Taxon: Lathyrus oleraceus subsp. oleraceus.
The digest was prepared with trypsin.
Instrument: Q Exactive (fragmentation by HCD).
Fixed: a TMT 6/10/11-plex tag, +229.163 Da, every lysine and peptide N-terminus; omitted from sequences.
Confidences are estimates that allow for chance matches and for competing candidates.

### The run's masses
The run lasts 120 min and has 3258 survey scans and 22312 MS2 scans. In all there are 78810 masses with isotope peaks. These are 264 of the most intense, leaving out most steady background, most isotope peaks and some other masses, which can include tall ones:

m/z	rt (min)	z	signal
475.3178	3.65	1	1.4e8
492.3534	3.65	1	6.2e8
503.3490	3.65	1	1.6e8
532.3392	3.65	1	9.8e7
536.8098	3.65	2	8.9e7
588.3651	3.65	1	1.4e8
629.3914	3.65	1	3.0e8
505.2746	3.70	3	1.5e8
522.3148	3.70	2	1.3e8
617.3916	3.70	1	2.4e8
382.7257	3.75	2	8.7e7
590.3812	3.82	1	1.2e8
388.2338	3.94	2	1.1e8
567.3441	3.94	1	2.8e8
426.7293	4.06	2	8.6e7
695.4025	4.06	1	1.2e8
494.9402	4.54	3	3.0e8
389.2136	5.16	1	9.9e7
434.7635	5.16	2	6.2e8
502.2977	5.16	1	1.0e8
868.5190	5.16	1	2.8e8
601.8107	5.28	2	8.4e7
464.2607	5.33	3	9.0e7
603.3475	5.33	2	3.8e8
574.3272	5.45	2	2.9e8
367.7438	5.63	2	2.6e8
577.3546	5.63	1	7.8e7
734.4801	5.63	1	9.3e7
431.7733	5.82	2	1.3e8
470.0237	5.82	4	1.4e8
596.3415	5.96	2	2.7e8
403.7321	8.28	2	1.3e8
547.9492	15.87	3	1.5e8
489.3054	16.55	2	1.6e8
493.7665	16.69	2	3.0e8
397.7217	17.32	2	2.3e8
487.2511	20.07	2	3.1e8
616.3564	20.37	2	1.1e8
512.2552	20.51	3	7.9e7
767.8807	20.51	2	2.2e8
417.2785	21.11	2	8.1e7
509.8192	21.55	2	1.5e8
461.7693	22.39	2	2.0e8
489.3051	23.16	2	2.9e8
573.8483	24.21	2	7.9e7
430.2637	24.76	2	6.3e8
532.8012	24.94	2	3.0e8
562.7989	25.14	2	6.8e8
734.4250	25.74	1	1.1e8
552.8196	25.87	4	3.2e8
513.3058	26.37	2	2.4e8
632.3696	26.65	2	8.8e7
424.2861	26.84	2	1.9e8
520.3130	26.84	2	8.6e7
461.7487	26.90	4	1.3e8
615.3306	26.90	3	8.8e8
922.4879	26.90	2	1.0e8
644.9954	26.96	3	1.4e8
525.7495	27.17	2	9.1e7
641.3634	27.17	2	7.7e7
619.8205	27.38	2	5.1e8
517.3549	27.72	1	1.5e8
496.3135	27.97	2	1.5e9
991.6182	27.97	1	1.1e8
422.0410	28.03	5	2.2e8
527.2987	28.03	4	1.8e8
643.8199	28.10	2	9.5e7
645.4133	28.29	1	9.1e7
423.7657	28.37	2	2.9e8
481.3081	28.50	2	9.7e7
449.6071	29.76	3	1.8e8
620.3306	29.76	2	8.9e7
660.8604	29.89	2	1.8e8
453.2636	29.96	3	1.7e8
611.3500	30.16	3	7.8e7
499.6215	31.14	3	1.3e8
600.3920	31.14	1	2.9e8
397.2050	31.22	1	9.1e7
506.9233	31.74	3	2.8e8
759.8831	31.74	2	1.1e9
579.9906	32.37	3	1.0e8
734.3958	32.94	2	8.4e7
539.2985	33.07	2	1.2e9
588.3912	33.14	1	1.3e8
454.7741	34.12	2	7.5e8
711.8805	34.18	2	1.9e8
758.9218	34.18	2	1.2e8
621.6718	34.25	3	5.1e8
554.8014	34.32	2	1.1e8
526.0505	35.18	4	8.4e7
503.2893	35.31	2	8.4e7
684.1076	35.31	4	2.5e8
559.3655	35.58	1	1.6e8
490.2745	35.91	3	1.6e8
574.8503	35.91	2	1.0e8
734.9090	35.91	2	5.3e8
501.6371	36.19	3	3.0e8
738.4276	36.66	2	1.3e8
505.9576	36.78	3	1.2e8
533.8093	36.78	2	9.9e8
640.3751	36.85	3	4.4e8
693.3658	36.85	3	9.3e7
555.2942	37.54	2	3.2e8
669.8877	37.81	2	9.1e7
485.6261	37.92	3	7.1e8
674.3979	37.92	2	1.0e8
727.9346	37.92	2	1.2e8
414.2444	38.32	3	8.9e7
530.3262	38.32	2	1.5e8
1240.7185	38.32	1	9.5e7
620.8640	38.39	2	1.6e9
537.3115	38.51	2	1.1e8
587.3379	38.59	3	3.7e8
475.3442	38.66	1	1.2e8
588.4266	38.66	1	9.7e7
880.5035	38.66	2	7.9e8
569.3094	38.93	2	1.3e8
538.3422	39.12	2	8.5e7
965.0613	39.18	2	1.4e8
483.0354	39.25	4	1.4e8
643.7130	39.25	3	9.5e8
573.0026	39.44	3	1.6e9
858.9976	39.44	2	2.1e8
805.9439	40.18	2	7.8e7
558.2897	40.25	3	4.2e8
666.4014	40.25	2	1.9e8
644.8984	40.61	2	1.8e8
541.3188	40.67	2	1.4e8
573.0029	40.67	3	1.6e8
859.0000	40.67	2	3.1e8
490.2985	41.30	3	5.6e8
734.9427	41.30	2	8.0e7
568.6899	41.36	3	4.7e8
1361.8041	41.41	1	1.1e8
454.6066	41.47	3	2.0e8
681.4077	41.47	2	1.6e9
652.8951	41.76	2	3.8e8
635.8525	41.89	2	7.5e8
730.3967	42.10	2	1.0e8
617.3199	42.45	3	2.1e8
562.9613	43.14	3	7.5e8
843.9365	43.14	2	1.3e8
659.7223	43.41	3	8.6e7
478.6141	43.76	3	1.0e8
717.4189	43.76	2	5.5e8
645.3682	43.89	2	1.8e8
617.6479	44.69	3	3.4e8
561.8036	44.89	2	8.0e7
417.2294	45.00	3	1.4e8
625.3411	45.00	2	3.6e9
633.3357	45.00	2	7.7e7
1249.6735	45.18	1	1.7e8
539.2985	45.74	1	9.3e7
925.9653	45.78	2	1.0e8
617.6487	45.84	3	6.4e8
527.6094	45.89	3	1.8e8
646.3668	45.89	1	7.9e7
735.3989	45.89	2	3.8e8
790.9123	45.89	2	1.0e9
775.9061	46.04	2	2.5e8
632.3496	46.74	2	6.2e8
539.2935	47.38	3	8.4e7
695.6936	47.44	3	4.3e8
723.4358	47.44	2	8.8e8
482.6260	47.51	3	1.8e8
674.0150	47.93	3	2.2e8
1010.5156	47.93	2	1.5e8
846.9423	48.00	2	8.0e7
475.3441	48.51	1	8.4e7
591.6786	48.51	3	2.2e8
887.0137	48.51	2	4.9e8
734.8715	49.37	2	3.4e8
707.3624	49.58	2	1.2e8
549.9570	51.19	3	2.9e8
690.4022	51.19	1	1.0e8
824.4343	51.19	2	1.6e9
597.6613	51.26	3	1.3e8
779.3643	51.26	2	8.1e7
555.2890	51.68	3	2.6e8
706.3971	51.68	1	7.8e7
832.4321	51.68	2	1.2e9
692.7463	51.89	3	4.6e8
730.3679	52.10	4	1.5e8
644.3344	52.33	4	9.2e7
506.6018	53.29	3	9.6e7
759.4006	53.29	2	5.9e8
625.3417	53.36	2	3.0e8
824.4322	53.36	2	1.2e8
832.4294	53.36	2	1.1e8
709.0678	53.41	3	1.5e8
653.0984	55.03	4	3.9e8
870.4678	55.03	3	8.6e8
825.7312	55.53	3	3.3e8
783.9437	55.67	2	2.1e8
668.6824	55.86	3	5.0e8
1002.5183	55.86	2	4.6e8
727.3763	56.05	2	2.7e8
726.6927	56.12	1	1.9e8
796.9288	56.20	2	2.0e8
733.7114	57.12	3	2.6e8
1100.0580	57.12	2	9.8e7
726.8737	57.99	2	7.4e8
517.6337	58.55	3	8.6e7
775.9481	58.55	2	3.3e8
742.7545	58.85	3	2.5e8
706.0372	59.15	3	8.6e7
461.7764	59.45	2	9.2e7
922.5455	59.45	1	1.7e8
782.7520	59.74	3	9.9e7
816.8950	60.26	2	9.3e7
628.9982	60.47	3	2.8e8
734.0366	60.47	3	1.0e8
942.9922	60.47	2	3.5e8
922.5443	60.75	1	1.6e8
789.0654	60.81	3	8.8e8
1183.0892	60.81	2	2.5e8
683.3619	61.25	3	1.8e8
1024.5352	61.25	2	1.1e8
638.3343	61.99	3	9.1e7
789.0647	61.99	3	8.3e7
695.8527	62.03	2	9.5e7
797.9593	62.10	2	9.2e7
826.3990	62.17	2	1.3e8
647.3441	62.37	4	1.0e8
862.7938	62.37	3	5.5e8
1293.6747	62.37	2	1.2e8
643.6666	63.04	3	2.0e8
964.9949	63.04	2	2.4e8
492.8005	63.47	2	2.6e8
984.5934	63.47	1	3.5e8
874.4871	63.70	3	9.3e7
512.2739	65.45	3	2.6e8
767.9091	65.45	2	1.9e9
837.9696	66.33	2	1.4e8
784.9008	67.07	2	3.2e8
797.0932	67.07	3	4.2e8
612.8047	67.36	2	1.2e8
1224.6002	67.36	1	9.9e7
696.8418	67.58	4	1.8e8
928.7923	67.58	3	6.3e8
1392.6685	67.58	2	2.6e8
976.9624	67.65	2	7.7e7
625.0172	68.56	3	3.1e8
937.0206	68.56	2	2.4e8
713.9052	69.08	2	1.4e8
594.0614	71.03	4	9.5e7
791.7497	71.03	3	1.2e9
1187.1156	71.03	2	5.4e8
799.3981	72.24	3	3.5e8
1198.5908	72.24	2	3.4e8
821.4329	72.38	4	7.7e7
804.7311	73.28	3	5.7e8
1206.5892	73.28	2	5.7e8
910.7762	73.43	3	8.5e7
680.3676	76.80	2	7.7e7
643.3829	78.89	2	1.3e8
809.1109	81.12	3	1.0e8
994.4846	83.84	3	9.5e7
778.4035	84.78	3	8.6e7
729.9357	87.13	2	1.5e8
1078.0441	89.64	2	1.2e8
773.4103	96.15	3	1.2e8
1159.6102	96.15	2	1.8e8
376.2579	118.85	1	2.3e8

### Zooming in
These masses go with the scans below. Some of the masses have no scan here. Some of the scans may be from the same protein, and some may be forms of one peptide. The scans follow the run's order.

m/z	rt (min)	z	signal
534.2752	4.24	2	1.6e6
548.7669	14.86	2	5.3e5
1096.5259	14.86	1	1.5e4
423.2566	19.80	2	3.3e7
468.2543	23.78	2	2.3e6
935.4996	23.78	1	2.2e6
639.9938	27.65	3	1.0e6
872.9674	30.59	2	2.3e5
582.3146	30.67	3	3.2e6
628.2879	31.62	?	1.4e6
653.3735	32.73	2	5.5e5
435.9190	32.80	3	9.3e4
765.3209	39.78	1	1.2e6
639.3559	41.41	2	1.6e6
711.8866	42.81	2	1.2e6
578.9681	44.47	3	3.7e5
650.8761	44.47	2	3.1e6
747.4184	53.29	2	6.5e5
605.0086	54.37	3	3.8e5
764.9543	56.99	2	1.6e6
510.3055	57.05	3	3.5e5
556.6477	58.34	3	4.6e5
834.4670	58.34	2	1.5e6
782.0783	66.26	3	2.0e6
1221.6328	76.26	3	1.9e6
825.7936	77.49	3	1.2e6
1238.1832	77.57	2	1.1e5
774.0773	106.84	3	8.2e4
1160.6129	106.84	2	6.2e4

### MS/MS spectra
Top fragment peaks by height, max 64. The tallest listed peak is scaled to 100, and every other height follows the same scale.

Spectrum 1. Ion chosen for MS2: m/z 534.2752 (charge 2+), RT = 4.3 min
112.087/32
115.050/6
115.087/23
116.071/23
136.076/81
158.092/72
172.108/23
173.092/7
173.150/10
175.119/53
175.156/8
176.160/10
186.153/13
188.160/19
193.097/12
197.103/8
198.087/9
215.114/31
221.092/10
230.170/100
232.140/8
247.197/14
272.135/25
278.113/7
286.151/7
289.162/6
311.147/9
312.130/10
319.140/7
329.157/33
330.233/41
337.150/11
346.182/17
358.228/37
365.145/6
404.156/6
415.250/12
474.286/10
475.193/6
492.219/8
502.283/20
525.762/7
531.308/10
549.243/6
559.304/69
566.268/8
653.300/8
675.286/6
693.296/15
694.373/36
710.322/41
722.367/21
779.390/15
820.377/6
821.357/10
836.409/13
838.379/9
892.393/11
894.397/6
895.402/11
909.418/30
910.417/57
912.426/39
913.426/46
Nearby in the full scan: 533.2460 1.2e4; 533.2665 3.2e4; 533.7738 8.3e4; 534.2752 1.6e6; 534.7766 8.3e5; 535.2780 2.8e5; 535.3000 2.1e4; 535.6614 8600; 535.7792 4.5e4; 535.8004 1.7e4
Shortlist:
#1 QGSGYGGGR (high)
From: Uncharacterized protein (KIW84_011824, A0A9D5BFW8)
Assigned peaks: 230.170 [intact tag], 136.076 [imm(Y)], 158.092 [y1-NH3], 559.304 [b4], 175.119 [y1], 710.322 [y8], 330.233 [a1], 358.228 [b1], 694.373 [a5], 329.157 [y4-NH3], 112.087 [imm(R-NH3)], 215.114 [y2-NH3], 272.135 [y3-NH3], 722.367 [b5], 502.283 [b3], 346.182 [y4], 779.390 [b6], 693.296 [y8-NH3], 836.409 [b7], 415.250 [b2], 193.097 [int GY-CO], 474.286 [a3], 531.308 [a4], 221.092 [int GY], 653.300 [y7], 232.140 [y2], 492.219 [y5-NH3], 566.268 [y6], 525.762 [prec-NH3++], 278.113 [int GYG], 365.145 [int GSGY], 289.162 [y3], 115.050 [int GG], 549.243 [y6-NH3]

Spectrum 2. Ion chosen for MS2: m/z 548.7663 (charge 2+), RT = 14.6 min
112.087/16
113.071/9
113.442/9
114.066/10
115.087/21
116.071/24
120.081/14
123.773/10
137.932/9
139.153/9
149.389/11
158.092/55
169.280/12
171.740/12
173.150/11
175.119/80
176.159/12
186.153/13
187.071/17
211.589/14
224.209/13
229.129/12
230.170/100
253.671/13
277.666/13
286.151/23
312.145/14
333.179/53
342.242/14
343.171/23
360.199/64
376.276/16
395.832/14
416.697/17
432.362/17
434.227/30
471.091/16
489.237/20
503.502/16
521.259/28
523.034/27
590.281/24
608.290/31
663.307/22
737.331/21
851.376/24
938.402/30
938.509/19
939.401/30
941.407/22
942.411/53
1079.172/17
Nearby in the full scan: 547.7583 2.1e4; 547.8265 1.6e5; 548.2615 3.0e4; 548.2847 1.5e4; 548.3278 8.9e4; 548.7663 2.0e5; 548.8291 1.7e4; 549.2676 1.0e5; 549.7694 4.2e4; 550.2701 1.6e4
Shortlist:
#1 CTSSEGGAR (high)
From: Uncharacterized protein (KIW84_034688, A0A9D5B4W5)
Assigned peaks: 230.170 [intact tag], 175.119 [y1], 360.199 [y4], 158.092 [y1-NH3], 333.179 [b1], 608.290 [b4], 434.227 [b2], 521.259 [b3], 590.281 [b4-H2O], 851.376 [b7], 286.151 [y3-NH3], 343.171 [y4-NH3], 663.307 [y7], 737.331 [b5], 489.237 [y5], 187.071 [int EG], 112.087 [imm(R-NH3)], 229.129 [y2-NH3]

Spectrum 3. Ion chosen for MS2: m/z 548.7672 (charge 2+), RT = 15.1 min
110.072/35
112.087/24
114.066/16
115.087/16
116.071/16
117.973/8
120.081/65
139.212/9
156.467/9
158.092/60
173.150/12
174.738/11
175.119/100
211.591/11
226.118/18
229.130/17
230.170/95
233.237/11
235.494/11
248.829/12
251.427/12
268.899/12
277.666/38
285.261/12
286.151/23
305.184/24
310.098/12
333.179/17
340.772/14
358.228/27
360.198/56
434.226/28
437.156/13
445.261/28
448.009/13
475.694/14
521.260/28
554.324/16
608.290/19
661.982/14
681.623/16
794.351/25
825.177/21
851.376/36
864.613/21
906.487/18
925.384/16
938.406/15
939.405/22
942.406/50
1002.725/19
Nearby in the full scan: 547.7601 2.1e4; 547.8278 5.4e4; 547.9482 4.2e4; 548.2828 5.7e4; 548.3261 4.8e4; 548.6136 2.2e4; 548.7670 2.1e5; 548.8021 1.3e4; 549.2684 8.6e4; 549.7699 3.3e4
The same precursor as scan 2. Recurring here: scan 2's b1, b2, b3, b4, b7, y1 and y4.
Shortlist:
#1 CTSSEGGAR (high)
From: Uncharacterized protein (KIW84_034688, A0A9D5B4W5)
Assigned peaks: 175.119 [y1], 230.170 [intact tag], 158.092 [y1-NH3], 360.198 [y4], 851.376 [b7], 521.260 [b3], 434.226 [b2], 794.351 [b6], 305.184 [a1], 112.087 [imm(R-NH3)], 286.151 [y3-NH3], 608.290 [b4], 229.130 [y2-NH3], 333.179 [b1]

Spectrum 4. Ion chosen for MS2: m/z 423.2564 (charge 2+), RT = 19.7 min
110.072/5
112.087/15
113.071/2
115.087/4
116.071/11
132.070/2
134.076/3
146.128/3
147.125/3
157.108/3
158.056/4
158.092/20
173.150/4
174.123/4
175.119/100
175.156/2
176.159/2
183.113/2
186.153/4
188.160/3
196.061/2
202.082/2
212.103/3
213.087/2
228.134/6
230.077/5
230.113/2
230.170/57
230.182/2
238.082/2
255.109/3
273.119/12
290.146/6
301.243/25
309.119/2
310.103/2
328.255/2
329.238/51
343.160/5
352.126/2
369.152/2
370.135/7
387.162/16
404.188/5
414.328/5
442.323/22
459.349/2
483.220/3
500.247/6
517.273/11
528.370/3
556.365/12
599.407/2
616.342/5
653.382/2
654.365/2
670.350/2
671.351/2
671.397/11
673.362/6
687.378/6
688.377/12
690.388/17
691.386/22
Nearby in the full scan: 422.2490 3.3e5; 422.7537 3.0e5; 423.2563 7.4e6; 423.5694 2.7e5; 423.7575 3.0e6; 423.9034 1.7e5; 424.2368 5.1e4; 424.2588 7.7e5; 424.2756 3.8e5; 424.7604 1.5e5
Shortlist: no peptide assigned

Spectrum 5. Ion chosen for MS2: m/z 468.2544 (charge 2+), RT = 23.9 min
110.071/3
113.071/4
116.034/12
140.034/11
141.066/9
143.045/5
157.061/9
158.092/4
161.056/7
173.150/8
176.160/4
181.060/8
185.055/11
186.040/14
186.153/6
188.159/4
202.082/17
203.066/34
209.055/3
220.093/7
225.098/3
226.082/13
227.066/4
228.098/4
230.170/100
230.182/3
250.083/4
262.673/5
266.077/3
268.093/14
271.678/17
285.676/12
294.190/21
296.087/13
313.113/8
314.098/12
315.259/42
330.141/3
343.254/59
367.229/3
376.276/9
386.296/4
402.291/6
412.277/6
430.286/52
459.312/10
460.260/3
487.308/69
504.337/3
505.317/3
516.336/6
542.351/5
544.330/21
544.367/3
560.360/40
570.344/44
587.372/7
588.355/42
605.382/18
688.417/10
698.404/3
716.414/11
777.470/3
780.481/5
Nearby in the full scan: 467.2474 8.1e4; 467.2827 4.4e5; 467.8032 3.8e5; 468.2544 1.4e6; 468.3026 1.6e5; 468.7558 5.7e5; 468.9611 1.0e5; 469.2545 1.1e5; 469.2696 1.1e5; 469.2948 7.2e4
Shortlist:
#1 ISGTQNS (fairly high)
From: Stearoyl-CoA 9-desaturase (KIW84_064638, A0A9D5A9E1)
Assigned peaks: 230.170 [intact tag], 487.308 [b3], 343.254 [b1], 430.286 [b2], 570.344 [b4-H2O], 588.355 [b4], 315.259 [a1], 560.360 [a4], 203.066 [y2-NH3], 202.082 [y2-H2O], 716.414 [b5], 688.417 [a5], 459.312 [a3], 220.093 [y2], 412.277 [b2-H2O], 402.291 [a2], 698.404 [b5-H2O], 330.141 [y3-H2O]

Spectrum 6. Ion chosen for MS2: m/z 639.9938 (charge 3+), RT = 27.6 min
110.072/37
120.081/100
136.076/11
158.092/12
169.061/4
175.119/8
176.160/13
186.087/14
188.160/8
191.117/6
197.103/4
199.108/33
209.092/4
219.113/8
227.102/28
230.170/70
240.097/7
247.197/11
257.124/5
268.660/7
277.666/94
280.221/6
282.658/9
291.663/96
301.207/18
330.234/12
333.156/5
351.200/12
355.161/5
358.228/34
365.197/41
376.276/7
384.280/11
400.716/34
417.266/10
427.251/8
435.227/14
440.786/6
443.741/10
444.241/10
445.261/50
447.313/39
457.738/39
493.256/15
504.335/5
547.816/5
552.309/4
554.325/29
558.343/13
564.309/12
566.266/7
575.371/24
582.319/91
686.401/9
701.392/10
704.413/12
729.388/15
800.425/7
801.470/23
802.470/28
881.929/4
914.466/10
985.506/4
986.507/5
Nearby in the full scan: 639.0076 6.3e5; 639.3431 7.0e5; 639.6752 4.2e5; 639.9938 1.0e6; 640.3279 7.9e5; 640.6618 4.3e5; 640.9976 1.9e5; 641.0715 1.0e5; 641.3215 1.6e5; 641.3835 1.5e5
Shortlist:
#1 KTGYGEEEGYGGGR (low)
From: Uncharacterized protein (KIW84_011824, A0A9D5BFW8), if the peptide is right
Assigned peaks: 230.170 [intact tag], 158.092 [y1-NH3], 136.076 [imm(Y)], 175.119 [y1], 566.266 [y6], 547.816 [b6++]

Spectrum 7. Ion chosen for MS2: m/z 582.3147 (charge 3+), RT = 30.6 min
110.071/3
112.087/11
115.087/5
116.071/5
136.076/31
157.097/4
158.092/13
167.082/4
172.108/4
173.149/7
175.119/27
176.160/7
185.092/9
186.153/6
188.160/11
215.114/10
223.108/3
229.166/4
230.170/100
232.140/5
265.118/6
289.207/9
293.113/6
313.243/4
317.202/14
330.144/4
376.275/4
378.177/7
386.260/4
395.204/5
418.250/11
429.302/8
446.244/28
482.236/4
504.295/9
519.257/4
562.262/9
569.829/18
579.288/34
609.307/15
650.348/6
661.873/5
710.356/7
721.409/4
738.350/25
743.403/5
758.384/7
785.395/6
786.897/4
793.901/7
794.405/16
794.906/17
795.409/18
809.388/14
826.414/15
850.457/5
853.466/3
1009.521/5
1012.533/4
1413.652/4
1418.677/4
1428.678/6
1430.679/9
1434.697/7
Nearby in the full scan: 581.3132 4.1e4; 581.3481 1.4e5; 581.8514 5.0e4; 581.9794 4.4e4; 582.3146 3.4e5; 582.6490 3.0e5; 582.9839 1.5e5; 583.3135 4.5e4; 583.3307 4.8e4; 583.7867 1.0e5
Shortlist:
#1 SEYEAKPSYGR (high)
From: Uncharacterized protein (KIW84_011824, A0A9D5BFW8)
Assigned peaks: 230.170 [intact tag], 579.288 [y5], 136.076 [imm(Y)], 446.244 [b2], 175.119 [y1], 738.350 [b4], 609.307 [b3], 317.202 [b1], 809.388 [b5], 158.092 [y1-NH3], 418.250 [a2], 112.087 [imm(R-NH3)], 215.114 [y2-NH3], 504.295 [y7++], 289.207 [a1], 562.262 [y5-NH3], 185.092 [int PS], 429.302 [int AK], 710.356 [a4], 378.177 [y3-NH3], 293.113 [int EY], 650.348 [y9++], 265.118 [int EY-CO], 395.204 [y3], 232.140 [y2], 721.409 [int YEAK], 157.097 [int PS-CO], 482.236 [y4], 167.082 [int PS-H2O]

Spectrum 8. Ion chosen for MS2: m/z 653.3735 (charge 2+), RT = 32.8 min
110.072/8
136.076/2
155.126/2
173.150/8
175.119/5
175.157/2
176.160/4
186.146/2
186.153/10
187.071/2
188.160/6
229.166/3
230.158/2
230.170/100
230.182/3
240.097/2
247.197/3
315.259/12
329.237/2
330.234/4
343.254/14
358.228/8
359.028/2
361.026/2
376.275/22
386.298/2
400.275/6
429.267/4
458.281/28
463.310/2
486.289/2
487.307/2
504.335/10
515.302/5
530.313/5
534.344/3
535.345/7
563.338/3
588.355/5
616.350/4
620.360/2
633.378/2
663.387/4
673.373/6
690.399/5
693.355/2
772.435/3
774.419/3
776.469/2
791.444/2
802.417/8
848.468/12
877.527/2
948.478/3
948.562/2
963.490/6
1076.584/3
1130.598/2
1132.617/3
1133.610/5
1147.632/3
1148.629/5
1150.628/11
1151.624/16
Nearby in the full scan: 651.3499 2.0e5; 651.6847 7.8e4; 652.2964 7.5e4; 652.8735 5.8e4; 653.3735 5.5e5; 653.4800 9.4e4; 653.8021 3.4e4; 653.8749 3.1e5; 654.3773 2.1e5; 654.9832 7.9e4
Shortlist:
#1 LDGTGEQK (high)
From: Enoyl reductase (ER) domain-containing protein (KIW84_074707, A0A9D5A093)
Assigned peaks: 230.170 [intact tag], 458.281 [b2], 376.275 [y1], 343.254 [b1], 848.468 [y6], 315.259 [a1], 504.335 [y2], 802.417 [b6], 963.490 [y7], 673.373 [b5], 588.355 [a4], 690.399 [y4], 515.302 [b3], 616.350 [b4], 774.419 [y5-NH3], 633.378 [y3], 791.444 [y5], 487.307 [a3]

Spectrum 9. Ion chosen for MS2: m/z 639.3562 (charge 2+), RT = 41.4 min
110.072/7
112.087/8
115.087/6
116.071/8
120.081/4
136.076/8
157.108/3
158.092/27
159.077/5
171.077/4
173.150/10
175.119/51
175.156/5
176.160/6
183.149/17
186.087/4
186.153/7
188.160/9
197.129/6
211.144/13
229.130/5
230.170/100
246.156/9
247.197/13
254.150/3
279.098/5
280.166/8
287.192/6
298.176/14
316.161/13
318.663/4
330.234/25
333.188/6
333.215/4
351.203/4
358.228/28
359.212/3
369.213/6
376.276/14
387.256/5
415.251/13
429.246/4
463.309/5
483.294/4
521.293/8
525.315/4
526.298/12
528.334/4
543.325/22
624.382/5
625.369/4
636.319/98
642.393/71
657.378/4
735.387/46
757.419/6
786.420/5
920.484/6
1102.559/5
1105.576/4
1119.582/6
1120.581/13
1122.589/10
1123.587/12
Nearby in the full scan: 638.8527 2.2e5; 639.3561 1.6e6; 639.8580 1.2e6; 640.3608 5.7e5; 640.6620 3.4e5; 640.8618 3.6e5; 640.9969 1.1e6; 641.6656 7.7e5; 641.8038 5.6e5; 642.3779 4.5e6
Shortlist:
#1 QYDVPLSAR (high)
From: Monothiol glutaredoxin-S15 (KIW84_058279, A0A9D4X3F2)
Assigned peaks: 230.170 [intact tag], 636.319 [b3], 642.393 [y6], 175.119 [y1], 735.387 [b4], 358.228 [b1], 158.092 [y1-NH3], 330.234 [a1], 543.325 [y5], 183.149 [int PL-CO], 298.176 [int PLS], 211.144 [int PL], 316.161 [y3-NH3], 526.298 [y5-NH3], 246.156 [y2], 280.166 [int PLS-H2O], 112.087 [imm(R-NH3)], 136.076 [imm(Y)], 521.293 [b2], 333.188 [y3], 757.419 [y7], 197.129 [int VP], 369.213 [int PLSA], 920.484 [y8], 624.382 [y6-H2O], 159.077 [int SA], 229.130 [y2-NH3], 279.098 [int YD], 429.246 [y4-NH3], 625.369 [y6-NH3], 525.315 [y5-H2O], 157.108 [y1-H2O]

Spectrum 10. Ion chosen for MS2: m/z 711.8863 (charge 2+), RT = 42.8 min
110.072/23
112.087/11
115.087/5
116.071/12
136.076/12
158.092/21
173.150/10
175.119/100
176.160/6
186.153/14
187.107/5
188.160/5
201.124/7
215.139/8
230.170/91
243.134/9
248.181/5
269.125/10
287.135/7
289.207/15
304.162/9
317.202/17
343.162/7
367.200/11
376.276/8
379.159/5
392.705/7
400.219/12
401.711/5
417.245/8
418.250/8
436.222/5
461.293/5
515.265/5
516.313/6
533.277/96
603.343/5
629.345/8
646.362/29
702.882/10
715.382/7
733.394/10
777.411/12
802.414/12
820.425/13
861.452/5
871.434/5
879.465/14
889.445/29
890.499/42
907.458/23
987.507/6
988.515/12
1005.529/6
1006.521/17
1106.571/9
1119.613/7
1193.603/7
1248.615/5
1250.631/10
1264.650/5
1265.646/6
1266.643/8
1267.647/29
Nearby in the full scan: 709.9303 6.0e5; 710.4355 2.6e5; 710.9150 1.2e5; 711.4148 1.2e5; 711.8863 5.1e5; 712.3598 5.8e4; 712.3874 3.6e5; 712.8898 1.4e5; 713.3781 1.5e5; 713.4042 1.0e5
Shortlist:
#1 STDISSSVLER (high)
From: leucine--tRNA ligase (KIW84_054755, A0A9D5AIW8)
Assigned peaks: 175.119 [y1], 533.277 [b3], 230.170 [intact tag], 890.499 [y8], 889.445 [b7-H2O], 646.362 [b4], 907.458 [b7], 158.092 [y1-NH3], 317.202 [b1], 1006.521 [b8], 289.207 [a1], 879.465 [a7], 820.425 [b6], 400.219 [y3-NH3], 988.515 [b8-H2O], 802.414 [b6-H2O], 777.411 [y7], 112.087 [imm(R-NH3)], 733.394 [b5], 702.882 [prec-H2O++], 243.134 [int LE], 1106.571 [y10], 304.162 [y2], 215.139 [int LE-CO], 418.250 [b2], 417.245 [y3], 287.135 [y2-NH3], 201.124 [int IS], 1119.613 [b9], 715.382 [b5-H2O], 1005.529 [y9], 987.507 [y9-H2O], 516.313 [y4], 603.343 [y5], 515.265 [b3-H2O], 187.107 [int SV]

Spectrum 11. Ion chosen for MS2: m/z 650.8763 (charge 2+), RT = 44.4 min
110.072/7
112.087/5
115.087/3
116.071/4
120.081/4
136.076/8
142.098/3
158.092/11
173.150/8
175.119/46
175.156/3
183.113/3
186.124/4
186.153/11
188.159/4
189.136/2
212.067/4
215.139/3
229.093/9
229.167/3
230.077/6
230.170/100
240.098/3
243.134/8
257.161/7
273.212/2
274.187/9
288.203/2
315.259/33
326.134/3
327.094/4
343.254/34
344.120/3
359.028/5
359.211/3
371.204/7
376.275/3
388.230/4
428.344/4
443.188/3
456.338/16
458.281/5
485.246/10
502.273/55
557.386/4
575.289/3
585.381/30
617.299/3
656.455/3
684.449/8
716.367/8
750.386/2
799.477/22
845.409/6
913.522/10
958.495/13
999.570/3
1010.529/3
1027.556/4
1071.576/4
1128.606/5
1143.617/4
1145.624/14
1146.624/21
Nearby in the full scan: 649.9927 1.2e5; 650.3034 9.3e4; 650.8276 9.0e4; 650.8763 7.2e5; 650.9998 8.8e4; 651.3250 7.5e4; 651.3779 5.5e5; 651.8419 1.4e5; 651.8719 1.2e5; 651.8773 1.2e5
Shortlist:
#1 IIEVDNNVR (high)
From: Protein transport protein Sec61 subunit alpha (KIW84_044095, A0A9D4XHE8)
Assigned peaks: 230.170 [intact tag], 502.273 [y4], 175.119 [y1], 343.254 [b1], 315.259 [a1], 585.381 [b3], 799.477 [b5], 456.338 [b2], 958.495 [y8], 158.092 [y1-NH3], 913.522 [b6], 485.246 [y4-NH3], 229.093 [int NN], 274.187 [y2], 684.449 [b4], 243.134 [int IE], 716.367 [y6], 371.204 [y3-NH3], 257.161 [y2-NH3], 845.409 [y7], 230.077 [int DN], 112.087 [imm(R-NH3)], 557.386 [a3], 428.344 [a2], 388.230 [y3], 1027.556 [b7], 617.299 [y5], 443.188 [int VDNN], 215.139 [int IE-CO], 344.120 [int DNN], 999.570 [a7], 656.455 [a4], 1010.529 [b7-NH3]

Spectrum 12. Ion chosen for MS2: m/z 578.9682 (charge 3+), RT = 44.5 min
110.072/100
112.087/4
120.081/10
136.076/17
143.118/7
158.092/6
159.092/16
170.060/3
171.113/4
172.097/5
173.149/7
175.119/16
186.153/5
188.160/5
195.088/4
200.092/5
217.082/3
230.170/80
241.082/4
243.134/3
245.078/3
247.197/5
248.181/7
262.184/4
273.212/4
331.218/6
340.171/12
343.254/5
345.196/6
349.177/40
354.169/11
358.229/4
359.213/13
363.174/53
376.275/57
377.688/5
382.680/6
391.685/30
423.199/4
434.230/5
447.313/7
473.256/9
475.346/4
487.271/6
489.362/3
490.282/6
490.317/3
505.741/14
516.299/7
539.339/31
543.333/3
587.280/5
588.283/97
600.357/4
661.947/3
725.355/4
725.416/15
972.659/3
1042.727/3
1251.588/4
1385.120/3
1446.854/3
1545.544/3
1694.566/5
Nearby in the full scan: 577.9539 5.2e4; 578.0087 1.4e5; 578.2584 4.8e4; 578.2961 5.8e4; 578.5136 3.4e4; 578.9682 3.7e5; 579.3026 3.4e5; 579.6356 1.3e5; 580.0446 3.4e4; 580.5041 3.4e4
Shortlist:
#1 EGGDHGLDWYK (high)
From: protein-serine/threonine phosphatase (KIW84_025424, A0A9D4YKF4)
Assigned peaks: 110.072 [imm(H)], 588.283 [b4], 230.170 [intact tag], 376.275 [y1], 363.174 [b5++], 539.339 [y2], 391.685 [b6++], 136.076 [imm(Y)], 159.092 [imm(W)], 725.416 [y3], 505.741 [b8++], 359.213 [b1], 354.169 [b5-H2O++], 473.256 [b3], 143.118 [int GL-CO], 331.218 [a1], 382.680 [b6-H2O++], 423.199 [int DHGL], 195.088 [int HG], 171.113 [int GL]

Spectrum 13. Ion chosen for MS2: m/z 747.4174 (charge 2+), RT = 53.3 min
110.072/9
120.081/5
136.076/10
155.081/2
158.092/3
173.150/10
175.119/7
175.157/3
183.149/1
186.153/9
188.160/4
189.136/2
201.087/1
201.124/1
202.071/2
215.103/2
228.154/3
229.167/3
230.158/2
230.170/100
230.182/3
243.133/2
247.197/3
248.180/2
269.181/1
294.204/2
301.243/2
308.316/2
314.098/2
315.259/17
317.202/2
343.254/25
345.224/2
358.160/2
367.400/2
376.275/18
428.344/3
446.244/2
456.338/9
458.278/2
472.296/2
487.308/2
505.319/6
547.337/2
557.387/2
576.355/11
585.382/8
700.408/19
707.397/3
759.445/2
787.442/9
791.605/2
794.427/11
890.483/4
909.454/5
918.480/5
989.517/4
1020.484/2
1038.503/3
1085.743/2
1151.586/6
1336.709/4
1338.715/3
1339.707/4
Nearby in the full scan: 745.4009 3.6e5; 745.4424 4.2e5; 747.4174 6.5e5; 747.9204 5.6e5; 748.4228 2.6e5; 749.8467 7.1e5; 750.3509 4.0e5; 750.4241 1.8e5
Shortlist:
#1 LLEDSMAEK (high)
From: Chaperone protein ClpC, chloroplastic (P35100)
Assigned peaks: 230.170 [intact tag], 343.254 [b1], 700.408 [b4], 376.275 [y1], 315.259 [a1], 576.355 [y3], 794.427 [y5], 456.338 [b2], 787.442 [b5], 585.382 [b3], 1151.586 [y8], 505.319 [y2], 909.454 [y6], 918.480 [b6], 890.483 [a6], 989.517 [b7], 1038.503 [y7], 707.397 [y4], 428.344 [a2], 759.445 [a5], 1020.484 [y7-H2O], 557.387 [a3], 487.308 [y2-H2O], 243.133 [int LE], 358.160 [int LED], 201.087 [int AE]

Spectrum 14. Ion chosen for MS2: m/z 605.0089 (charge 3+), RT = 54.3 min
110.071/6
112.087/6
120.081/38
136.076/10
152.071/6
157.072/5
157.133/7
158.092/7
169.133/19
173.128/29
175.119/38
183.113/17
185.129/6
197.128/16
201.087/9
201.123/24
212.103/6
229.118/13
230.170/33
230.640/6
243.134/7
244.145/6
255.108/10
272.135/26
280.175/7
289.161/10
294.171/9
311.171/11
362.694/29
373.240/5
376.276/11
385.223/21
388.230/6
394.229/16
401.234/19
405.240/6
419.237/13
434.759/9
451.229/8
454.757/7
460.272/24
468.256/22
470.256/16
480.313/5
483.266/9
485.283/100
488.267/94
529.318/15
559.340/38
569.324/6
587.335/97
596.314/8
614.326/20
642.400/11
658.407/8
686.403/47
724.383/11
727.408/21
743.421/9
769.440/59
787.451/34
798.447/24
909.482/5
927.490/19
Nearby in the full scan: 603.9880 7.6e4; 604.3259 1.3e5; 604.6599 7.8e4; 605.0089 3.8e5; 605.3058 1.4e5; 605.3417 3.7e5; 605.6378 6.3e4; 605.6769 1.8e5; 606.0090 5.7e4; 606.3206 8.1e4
Shortlist:
#1 GNSVVTVEALEPVNR (high)
From: Uncharacterized protein (KIW84_012776, A0A9D5GX82)
Assigned peaks: 485.283 [y4], 587.335 [b4], 488.267 [b3], 769.440 [b6-H2O], 686.403 [b5], 175.119 [y1], 559.340 [a4], 787.451 [b6], 230.170 [intact tag], 173.128 [int VT-CO], 272.135 [y2-NH3], 460.272 [a3], 798.447 [y7], 201.123 [int VT], 468.256 [y4-NH3], 727.408 [y6], 614.326 [y5], 169.133 [int PV-CO], 401.234 [b2], 927.490 [y8], 183.113 [int VT-H2O], 470.256 [b3-H2O], 197.128 [int PV], 229.118 [int VE], 311.171 [int PVN], 289.161 [y2], 201.087 [int EA], 658.407 [a5], 596.314 [y5-H2O], 158.092 [y1-NH3], 243.134 [int LE], 157.133 [int AL-CO], 569.324 [b4-H2O], 388.230 [y3], 185.129 [int AL], 112.087 [imm(R-NH3)], 909.482 [y8-H2O], 373.240 [a2]

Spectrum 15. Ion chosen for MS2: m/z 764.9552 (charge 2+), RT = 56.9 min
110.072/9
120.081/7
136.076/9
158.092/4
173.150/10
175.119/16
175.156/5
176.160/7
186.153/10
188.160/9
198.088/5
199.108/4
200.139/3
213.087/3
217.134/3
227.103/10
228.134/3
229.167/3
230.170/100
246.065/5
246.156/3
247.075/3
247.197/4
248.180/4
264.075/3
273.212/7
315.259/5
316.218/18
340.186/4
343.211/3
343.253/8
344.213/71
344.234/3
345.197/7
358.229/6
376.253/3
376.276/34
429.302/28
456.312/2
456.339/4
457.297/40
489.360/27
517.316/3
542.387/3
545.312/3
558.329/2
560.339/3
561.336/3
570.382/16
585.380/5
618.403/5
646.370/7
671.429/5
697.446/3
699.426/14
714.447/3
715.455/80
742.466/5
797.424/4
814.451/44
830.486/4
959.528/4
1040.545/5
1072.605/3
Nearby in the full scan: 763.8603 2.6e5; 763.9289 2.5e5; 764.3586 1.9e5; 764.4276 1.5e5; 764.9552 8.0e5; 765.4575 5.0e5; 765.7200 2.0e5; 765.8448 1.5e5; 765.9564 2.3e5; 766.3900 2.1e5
Shortlist:
#1 NILEDPELK (high)
From: Monothiol glutaredoxin-S15 (KIW84_058279, A0A9D4X3F2)
Assigned peaks: 230.170 [intact tag], 715.455 [y4], 344.213 [b1], 814.451 [b5], 457.297 [b2], 376.276 [y1], 429.302 [a2], 489.360 [y2], 316.218 [a1], 570.382 [b3], 699.426 [b4], 227.103 [int PE], 358.229 [y4++], 1040.545 [b7], 618.403 [y3], 671.429 [a4], 797.424 [b5-NH3], 340.186 [int PEL], 199.108 [int PE-CO], 830.486 [y5], 959.528 [y6], 542.387 [a3], 697.446 [y4-H2O], 213.087 [int DP], 1072.605 [y7]

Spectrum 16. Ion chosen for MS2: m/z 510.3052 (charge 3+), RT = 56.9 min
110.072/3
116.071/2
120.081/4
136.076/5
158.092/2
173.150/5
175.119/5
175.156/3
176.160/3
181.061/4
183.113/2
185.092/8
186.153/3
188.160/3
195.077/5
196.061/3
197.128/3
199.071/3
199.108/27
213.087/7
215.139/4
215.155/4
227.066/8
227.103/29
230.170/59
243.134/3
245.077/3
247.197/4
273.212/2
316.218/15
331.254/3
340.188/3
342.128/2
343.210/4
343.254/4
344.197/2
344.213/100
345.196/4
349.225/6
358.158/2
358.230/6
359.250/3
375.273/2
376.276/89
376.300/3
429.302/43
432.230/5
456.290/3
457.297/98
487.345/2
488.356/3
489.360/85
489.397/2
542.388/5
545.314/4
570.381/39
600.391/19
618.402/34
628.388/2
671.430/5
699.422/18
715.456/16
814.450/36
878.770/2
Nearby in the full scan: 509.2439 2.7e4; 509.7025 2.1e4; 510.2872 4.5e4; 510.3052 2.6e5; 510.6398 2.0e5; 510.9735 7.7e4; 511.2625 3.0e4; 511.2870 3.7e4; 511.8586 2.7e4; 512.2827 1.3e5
The same neutral mass as scan 15, at another charge and at about the same time. The peaks in common include that scan's b3, b4, b5, y1, y2, y3, y4 and y4++.
Shortlist:
#1 NILEDPELK (high)
From: Monothiol glutaredoxin-S15 (KIW84_058279, A0A9D4X3F2)
Assigned peaks: 344.213 [b1], 457.297 [b2], 376.276 [y1], 489.360 [y2], 230.170 [intact tag], 429.302 [a2], 570.381 [b3], 814.450 [b5], 618.402 [y3], 227.103 [int PE], 199.108 [int PE-CO], 600.391 [y3-H2O], 699.422 [b4], 715.456 [y4], 316.218 [a1], 185.092 [int DP-CO], 227.066 [int ED-H2O], 213.087 [int DP], 358.230 [y4++], 349.225 [y4-H2O++], 542.388 [a3], 671.430 [a4], 215.139 [int LE-CO], 245.077 [int ED], 243.134 [int LE], 340.188 [int PEL], 359.250 [y1-NH3], 342.128 [int EDP], 358.158 [int LED]

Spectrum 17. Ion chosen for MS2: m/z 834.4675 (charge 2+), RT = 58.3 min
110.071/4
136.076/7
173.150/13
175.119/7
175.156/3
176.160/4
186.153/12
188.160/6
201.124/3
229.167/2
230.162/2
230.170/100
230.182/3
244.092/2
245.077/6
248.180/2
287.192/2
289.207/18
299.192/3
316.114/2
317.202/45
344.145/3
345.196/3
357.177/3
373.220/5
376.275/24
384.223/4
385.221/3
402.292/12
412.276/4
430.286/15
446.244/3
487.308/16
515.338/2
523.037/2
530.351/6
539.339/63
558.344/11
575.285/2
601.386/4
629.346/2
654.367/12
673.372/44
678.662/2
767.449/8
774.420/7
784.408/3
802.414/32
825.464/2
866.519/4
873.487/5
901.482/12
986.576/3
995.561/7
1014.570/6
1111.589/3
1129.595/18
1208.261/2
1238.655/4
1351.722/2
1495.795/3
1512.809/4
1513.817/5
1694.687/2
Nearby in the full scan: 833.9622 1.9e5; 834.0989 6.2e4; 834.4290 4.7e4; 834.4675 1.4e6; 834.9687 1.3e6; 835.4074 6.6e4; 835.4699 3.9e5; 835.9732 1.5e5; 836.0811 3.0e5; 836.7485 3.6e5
Shortlist:
#1 SLGADEVLDYK (high)
From: Enoyl reductase (ER) domain-containing protein (KIW84_074707, A0A9D5A093)
Assigned peaks: 230.170 [intact tag], 539.339 [y2], 317.202 [b1], 673.372 [b5], 802.414 [b6], 376.275 [y1], 289.207 [a1], 1129.595 [b9], 487.308 [b3], 430.286 [b2], 901.482 [b7], 402.292 [a2], 654.367 [y3], 558.344 [b4], 767.449 [y4], 774.420 [a6], 995.561 [y6], 136.076 [imm(Y)], 530.351 [a4], 1014.570 [b8], 245.077 [int DE], 873.487 [a7], 866.519 [y5], 1238.655 [y9], 412.276 [b2-H2O], 784.408 [b6-H2O], 1111.589 [b9-H2O], 344.145 [int DEV], 986.576 [a8], 357.177 [int LGAD], 825.464 [prec-H2O++], 244.092 [int GAD], 1351.722 [y10], 316.114 [int ADE]

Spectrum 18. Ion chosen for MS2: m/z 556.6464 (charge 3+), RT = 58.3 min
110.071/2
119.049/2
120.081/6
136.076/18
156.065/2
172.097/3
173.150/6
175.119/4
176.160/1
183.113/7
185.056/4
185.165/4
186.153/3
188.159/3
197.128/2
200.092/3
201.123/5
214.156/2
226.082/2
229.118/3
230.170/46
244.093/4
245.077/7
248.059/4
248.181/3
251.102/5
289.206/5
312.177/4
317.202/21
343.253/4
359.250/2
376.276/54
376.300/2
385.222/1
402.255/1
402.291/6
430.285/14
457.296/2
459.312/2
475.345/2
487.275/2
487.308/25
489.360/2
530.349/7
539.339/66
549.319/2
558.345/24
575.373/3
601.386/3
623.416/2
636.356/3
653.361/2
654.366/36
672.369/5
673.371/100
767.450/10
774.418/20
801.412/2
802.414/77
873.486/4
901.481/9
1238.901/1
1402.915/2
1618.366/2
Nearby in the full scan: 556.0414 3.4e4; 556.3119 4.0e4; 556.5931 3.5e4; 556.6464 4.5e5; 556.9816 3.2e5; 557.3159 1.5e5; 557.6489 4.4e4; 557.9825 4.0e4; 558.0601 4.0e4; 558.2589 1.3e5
Same neutral mass as scan 17, at another charge and at about the same time. The peaks in common include that scan's b4, b5, b6, b7, y1, y2, y3 and y4.
Shortlist:
#1 SLGADEVLDYK (high)
From: Enoyl reductase (ER) domain-containing protein (KIW84_074707, A0A9D5A093)
Assigned peaks: 673.371 [b5], 802.414 [b6], 539.339 [y2], 376.276 [y1], 230.170 [intact tag], 654.366 [y3], 487.308 [b3], 558.345 [b4], 317.202 [b1], 774.418 [a6], 136.076 [imm(Y)], 430.285 [b2], 767.450 [y4], 901.481 [b7], 530.349 [a4], 245.077 [int DE], 402.291 [a2], 201.123 [int EV-CO], 289.206 [a1], 873.486 [a7], 244.093 [int GAD], 229.118 [int EV], 636.356 [y3-H2O], 359.250 [y1-NH3], 459.312 [a3]

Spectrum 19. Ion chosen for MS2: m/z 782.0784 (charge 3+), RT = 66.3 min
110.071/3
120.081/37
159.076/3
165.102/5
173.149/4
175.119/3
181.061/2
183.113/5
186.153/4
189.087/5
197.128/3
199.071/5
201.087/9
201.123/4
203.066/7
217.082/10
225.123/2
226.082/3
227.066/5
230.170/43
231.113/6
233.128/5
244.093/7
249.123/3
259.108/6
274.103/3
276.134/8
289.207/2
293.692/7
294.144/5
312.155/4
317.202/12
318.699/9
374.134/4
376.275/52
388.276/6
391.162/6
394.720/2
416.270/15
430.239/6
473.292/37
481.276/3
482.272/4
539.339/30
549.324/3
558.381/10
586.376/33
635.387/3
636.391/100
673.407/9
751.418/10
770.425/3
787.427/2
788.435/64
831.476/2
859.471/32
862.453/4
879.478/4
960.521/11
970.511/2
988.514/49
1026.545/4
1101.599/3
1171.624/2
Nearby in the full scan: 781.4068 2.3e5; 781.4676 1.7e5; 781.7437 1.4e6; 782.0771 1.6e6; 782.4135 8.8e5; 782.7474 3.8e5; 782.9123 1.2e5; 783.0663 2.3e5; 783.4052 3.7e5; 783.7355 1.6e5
Shortlist:
#1 SVGISDAEISEFQDPYK with an M+1 precursor (high)
From: leucine--tRNA ligase (KIW84_054755, A0A9D5AIW8)
Assigned peaks: 636.391 [y3], 788.435 [b6], 376.275 [y1], 988.514 [b8], 230.170 [intact tag], 120.081 [imm(F)], 473.292 [b3], 586.376 [b4], 859.471 [b7], 539.339 [y2], 416.270 [b2], 317.202 [b1], 960.521 [a8], 751.418 [y4], 558.381 [a4], 217.082 [int SE], 673.407 [b5], 318.699 [y3++], 201.087 [int AE], 276.134 [int FQ], 203.066 [int SD], 244.093 [int QD], 388.276 [a2], 391.162 [int FQD], 199.071 [int SE-H2O], 183.113 [int IS-H2O], 189.087 [int SE-CO], 201.123 [int IS], 862.453 [y5-NH3], 879.478 [y5], 1026.545 [y6], 274.103 [int SDA], 770.425 [b6-H2O], 1101.599 [b9], 289.207 [a1], 831.476 [a7], 970.511 [b8-H2O]

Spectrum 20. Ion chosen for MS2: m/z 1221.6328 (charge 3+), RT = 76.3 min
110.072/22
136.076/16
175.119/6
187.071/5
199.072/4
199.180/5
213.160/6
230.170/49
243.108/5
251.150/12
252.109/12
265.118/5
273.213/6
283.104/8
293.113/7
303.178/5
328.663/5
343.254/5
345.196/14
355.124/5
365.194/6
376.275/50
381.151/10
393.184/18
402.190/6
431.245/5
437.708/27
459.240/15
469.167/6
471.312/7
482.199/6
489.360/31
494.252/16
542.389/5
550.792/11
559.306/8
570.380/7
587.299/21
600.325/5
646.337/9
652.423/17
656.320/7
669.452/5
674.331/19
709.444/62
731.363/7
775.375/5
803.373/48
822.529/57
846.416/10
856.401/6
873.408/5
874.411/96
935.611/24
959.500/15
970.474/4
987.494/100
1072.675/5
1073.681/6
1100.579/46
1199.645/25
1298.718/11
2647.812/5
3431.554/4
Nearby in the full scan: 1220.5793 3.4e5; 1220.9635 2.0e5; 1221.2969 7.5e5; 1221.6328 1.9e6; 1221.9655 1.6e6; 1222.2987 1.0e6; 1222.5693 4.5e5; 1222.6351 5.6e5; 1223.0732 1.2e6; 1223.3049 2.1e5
Shortlist:
#1 DNQSEALIVVYEGEGNQAAEENHLLGYLK with an M+1 precursor (fairly high)
From: Uncharacterized protein (KIW84_021645, A0A9D4Y8S3)
Assigned peaks: 987.494 [b7], 874.411 [b6], 709.444 [y4], 822.529 [y5], 376.275 [y1], 230.170 [intact tag], 803.373 [b5], 1100.579 [b8], 489.360 [y2], 1199.645 [b9], 935.611 [y6], 110.072 [imm(H)], 587.299 [b3], 674.331 [b4], 652.423 [y3], 136.076 [imm(Y)], 459.240 [b2], 959.500 [a7], 345.196 [b1], 252.109 [int NH], 251.150 [int HL], 1298.718 [b10], 381.151 [int ENH], 846.416 [a6], 646.337 [a4], 559.306 [a3], 656.320 [b4-H2O], 293.113 [int YE], 365.194 [int NHL], 213.160 [int IV], 1073.681 [y7 M+1], 856.401 [b6-H2O], 775.375 [a5], 265.118 [int YE-CO], 1072.675 [y7], 431.245 [a2], 243.108 [int NQ], 187.071 [int EG], 970.474 [b7-NH3]

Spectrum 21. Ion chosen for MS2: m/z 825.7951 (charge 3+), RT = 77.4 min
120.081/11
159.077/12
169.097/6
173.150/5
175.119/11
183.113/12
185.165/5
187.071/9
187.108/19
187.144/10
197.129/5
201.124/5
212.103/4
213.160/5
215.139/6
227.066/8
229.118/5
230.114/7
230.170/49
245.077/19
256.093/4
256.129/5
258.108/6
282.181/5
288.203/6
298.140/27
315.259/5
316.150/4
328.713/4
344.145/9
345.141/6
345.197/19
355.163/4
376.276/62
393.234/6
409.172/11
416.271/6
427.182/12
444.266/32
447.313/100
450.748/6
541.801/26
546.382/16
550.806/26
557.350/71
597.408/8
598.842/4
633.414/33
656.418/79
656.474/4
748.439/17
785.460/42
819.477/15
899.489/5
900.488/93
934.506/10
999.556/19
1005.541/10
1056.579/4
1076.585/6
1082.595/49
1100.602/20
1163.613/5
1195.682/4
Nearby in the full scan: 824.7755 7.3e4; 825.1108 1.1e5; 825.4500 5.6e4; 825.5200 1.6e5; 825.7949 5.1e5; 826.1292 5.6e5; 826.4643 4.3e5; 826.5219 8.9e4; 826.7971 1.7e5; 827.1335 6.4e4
Shortlist:
#1 DVLVEDVTIVSAADADSVAK (high)
From: leucine--tRNA ligase (KIW84_054755, A0A9D5AIW8)
Assigned peaks: 447.313 [y2], 900.488 [b6], 656.418 [b4], 557.350 [b3], 376.276 [y1], 1082.595 [b8-H2O], 230.170 [intact tag], 785.460 [b5], 633.414 [y4], 444.266 [b2], 298.140 [int DVT-H2O], 1100.602 [b8], 245.077 [int ED], 345.197 [b1], 999.556 [b7], 187.108 [int VS], 748.439 [y5], 546.382 [y3], 819.477 [y6], 183.113 [int VT-H2O], 159.077 [int SA], 934.506 [y7], 1005.541 [y8], 187.144 [int TI-CO], 187.071 [int AD], 344.145 [int VED], 227.066 [int ED-H2O], 230.114 [int SAA], 215.139 [int TI], 169.097 [int VS-H2O], 345.141 [int SAAD], 1076.585 [y9], 258.108 [int AAD], 416.271 [a2], 1163.613 [y10], 197.129 [int TI-H2O], 201.124 [int VT], 213.160 [int VL], 185.165 [int VL-CO], 229.118 [int VE], 1195.682 [b9-H2O], 316.150 [int DVT], 212.103 [int SAA-H2O]

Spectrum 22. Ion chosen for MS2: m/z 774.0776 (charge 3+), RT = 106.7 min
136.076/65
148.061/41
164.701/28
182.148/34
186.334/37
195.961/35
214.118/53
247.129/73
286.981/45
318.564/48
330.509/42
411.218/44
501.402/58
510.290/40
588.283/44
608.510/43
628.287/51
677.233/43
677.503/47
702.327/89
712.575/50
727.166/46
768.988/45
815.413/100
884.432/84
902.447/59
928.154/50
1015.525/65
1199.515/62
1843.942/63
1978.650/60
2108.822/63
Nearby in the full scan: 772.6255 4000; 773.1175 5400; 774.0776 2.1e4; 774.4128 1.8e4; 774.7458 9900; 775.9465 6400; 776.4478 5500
Shortlist:
#1 EDNNLSLIEYELVNVVVE (fairly high)
From: Single-stranded DNA binding protein Ssb-like OB fold domain-containing protein (KIW84_023178, A0A9D4YD42)
Assigned peaks: 815.413 [b5], 702.327 [b4], 884.432 [b6-H2O], 247.129 [y2], 136.076 [imm(Y)], 1015.525 [b7], 902.447 [b6], 588.283 [b3], 148.061 [y1]

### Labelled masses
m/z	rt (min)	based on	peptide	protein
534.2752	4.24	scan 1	QGSGYGGGR	Uncharacterized protein (A0A9D5BFW8)
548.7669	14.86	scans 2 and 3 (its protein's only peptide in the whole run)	CTSSEGGAR	Uncharacterized protein (A0A9D5B4W5) (rests on one peptide)
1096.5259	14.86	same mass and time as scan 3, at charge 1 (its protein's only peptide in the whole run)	CTSSEGGAR	Uncharacterized protein (A0A9D5B4W5) (rests on one peptide)
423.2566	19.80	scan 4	no label	-
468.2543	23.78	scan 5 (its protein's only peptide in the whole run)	ISGTQNS	Stearoyl-CoA 9-desaturase (A0A9D5A9E1) (rests on one peptide)
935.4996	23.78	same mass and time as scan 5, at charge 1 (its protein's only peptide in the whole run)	ISGTQNS	Stearoyl-CoA 9-desaturase (A0A9D5A9E1) (rests on one peptide)
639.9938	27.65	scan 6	KTGYGEEEGYGGGR (uncertain)	Uncharacterized protein (A0A9D5BFW8), if the peptide is right
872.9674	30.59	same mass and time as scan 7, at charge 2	SEYEAKPSYGR	Uncharacterized protein (A0A9D5BFW8)
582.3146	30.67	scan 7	SEYEAKPSYGR	Uncharacterized protein (A0A9D5BFW8)
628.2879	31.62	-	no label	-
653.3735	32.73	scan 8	LDGTGEQK	Enoyl reductase (ER) domain-containing protein (A0A9D5A093)
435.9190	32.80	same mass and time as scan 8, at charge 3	LDGTGEQK	Enoyl reductase (ER) domain-containing protein (A0A9D5A093)
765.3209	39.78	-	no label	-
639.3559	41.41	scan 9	QYDVPLSAR	Monothiol glutaredoxin-S15 (A0A9D4X3F2)
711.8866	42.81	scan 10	STDISSSVLER	leucine--tRNA ligase (A0A9D5AIW8)
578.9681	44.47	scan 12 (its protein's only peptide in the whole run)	EGGDHGLDWYK	protein-serine/threonine phosphatase (A0A9D4YKF4) (rests on one peptide)
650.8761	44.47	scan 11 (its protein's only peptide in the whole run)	IIEVDNNVR	Protein transport protein Sec61 subunit alpha (A0A9D4XHE8) (rests on one peptide)
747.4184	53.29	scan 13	LLEDSMAEK	Chaperone protein ClpC, chloroplastic (P35100)
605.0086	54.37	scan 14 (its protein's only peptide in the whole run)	GNSVVTVEALEPVNR	Uncharacterized protein (A0A9D5GX82) (rests on one peptide)
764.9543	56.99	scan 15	NILEDPELK	Monothiol glutaredoxin-S15 (A0A9D4X3F2)
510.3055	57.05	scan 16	NILEDPELK	Monothiol glutaredoxin-S15 (A0A9D4X3F2)
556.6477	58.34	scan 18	SLGADEVLDYK	Enoyl reductase (ER) domain-containing protein (A0A9D5A093)
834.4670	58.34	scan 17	SLGADEVLDYK	Enoyl reductase (ER) domain-containing protein (A0A9D5A093)
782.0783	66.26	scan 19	SVGISDAEISEFQDPYK with an M+1 precursor	leucine--tRNA ligase (A0A9D5AIW8)
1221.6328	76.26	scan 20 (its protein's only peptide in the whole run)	DNQSEALIVVYEGEGNQAAEENHLLGYLK with an M+1 precursor	Uncharacterized protein (A0A9D4Y8S3) (rests on one peptide)
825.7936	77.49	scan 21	DVLVEDVTIVSAADADSVAK	leucine--tRNA ligase (A0A9D5AIW8)
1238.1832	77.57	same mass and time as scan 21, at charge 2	DVLVEDVTIVSAADADSVAK	leucine--tRNA ligase (A0A9D5AIW8)
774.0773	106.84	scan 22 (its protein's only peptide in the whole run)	EDNNLSLIEYELVNVVVE	Single-stranded DNA binding protein Ssb-like OB fold domain-containing protein (A0A9D4YD42) (rests on one peptide)
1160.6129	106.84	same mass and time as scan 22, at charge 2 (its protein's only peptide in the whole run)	EDNNLSLIEYELVNVVVE	Single-stranded DNA binding protein Ssb-like OB fold domain-containing protein (A0A9D4YD42) (rests on one peptide)

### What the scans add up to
- Scans 1 and 7: 2 peptides of Uncharacterized protein (KIW84_011824, A0A9D5BFW8). These scans cover residues 131-139 and 250-260 of its 346 residues. Scan 6 may belong here too.
- Scans 8, 17 and 18: 2 peptides of Enoyl reductase (ER) domain-containing protein (KIW84_074707, A0A9D5A093). These scans cover residues 151-158 and 198-208 of its 330 residues.
- Scans 9, 15 and 16: 2 peptides of Monothiol glutaredoxin-S15 (KIW84_058279, A0A9D4X3F2). These scans cover residues 93-110 of its 158 residues.
- Scans 10, 19 and 21: 3 peptides of leucine--tRNA ligase (KIW84_054755, A0A9D5AIW8). These scans cover residues 198-214, 680-690 and 1077-1096 of its 1121 residues.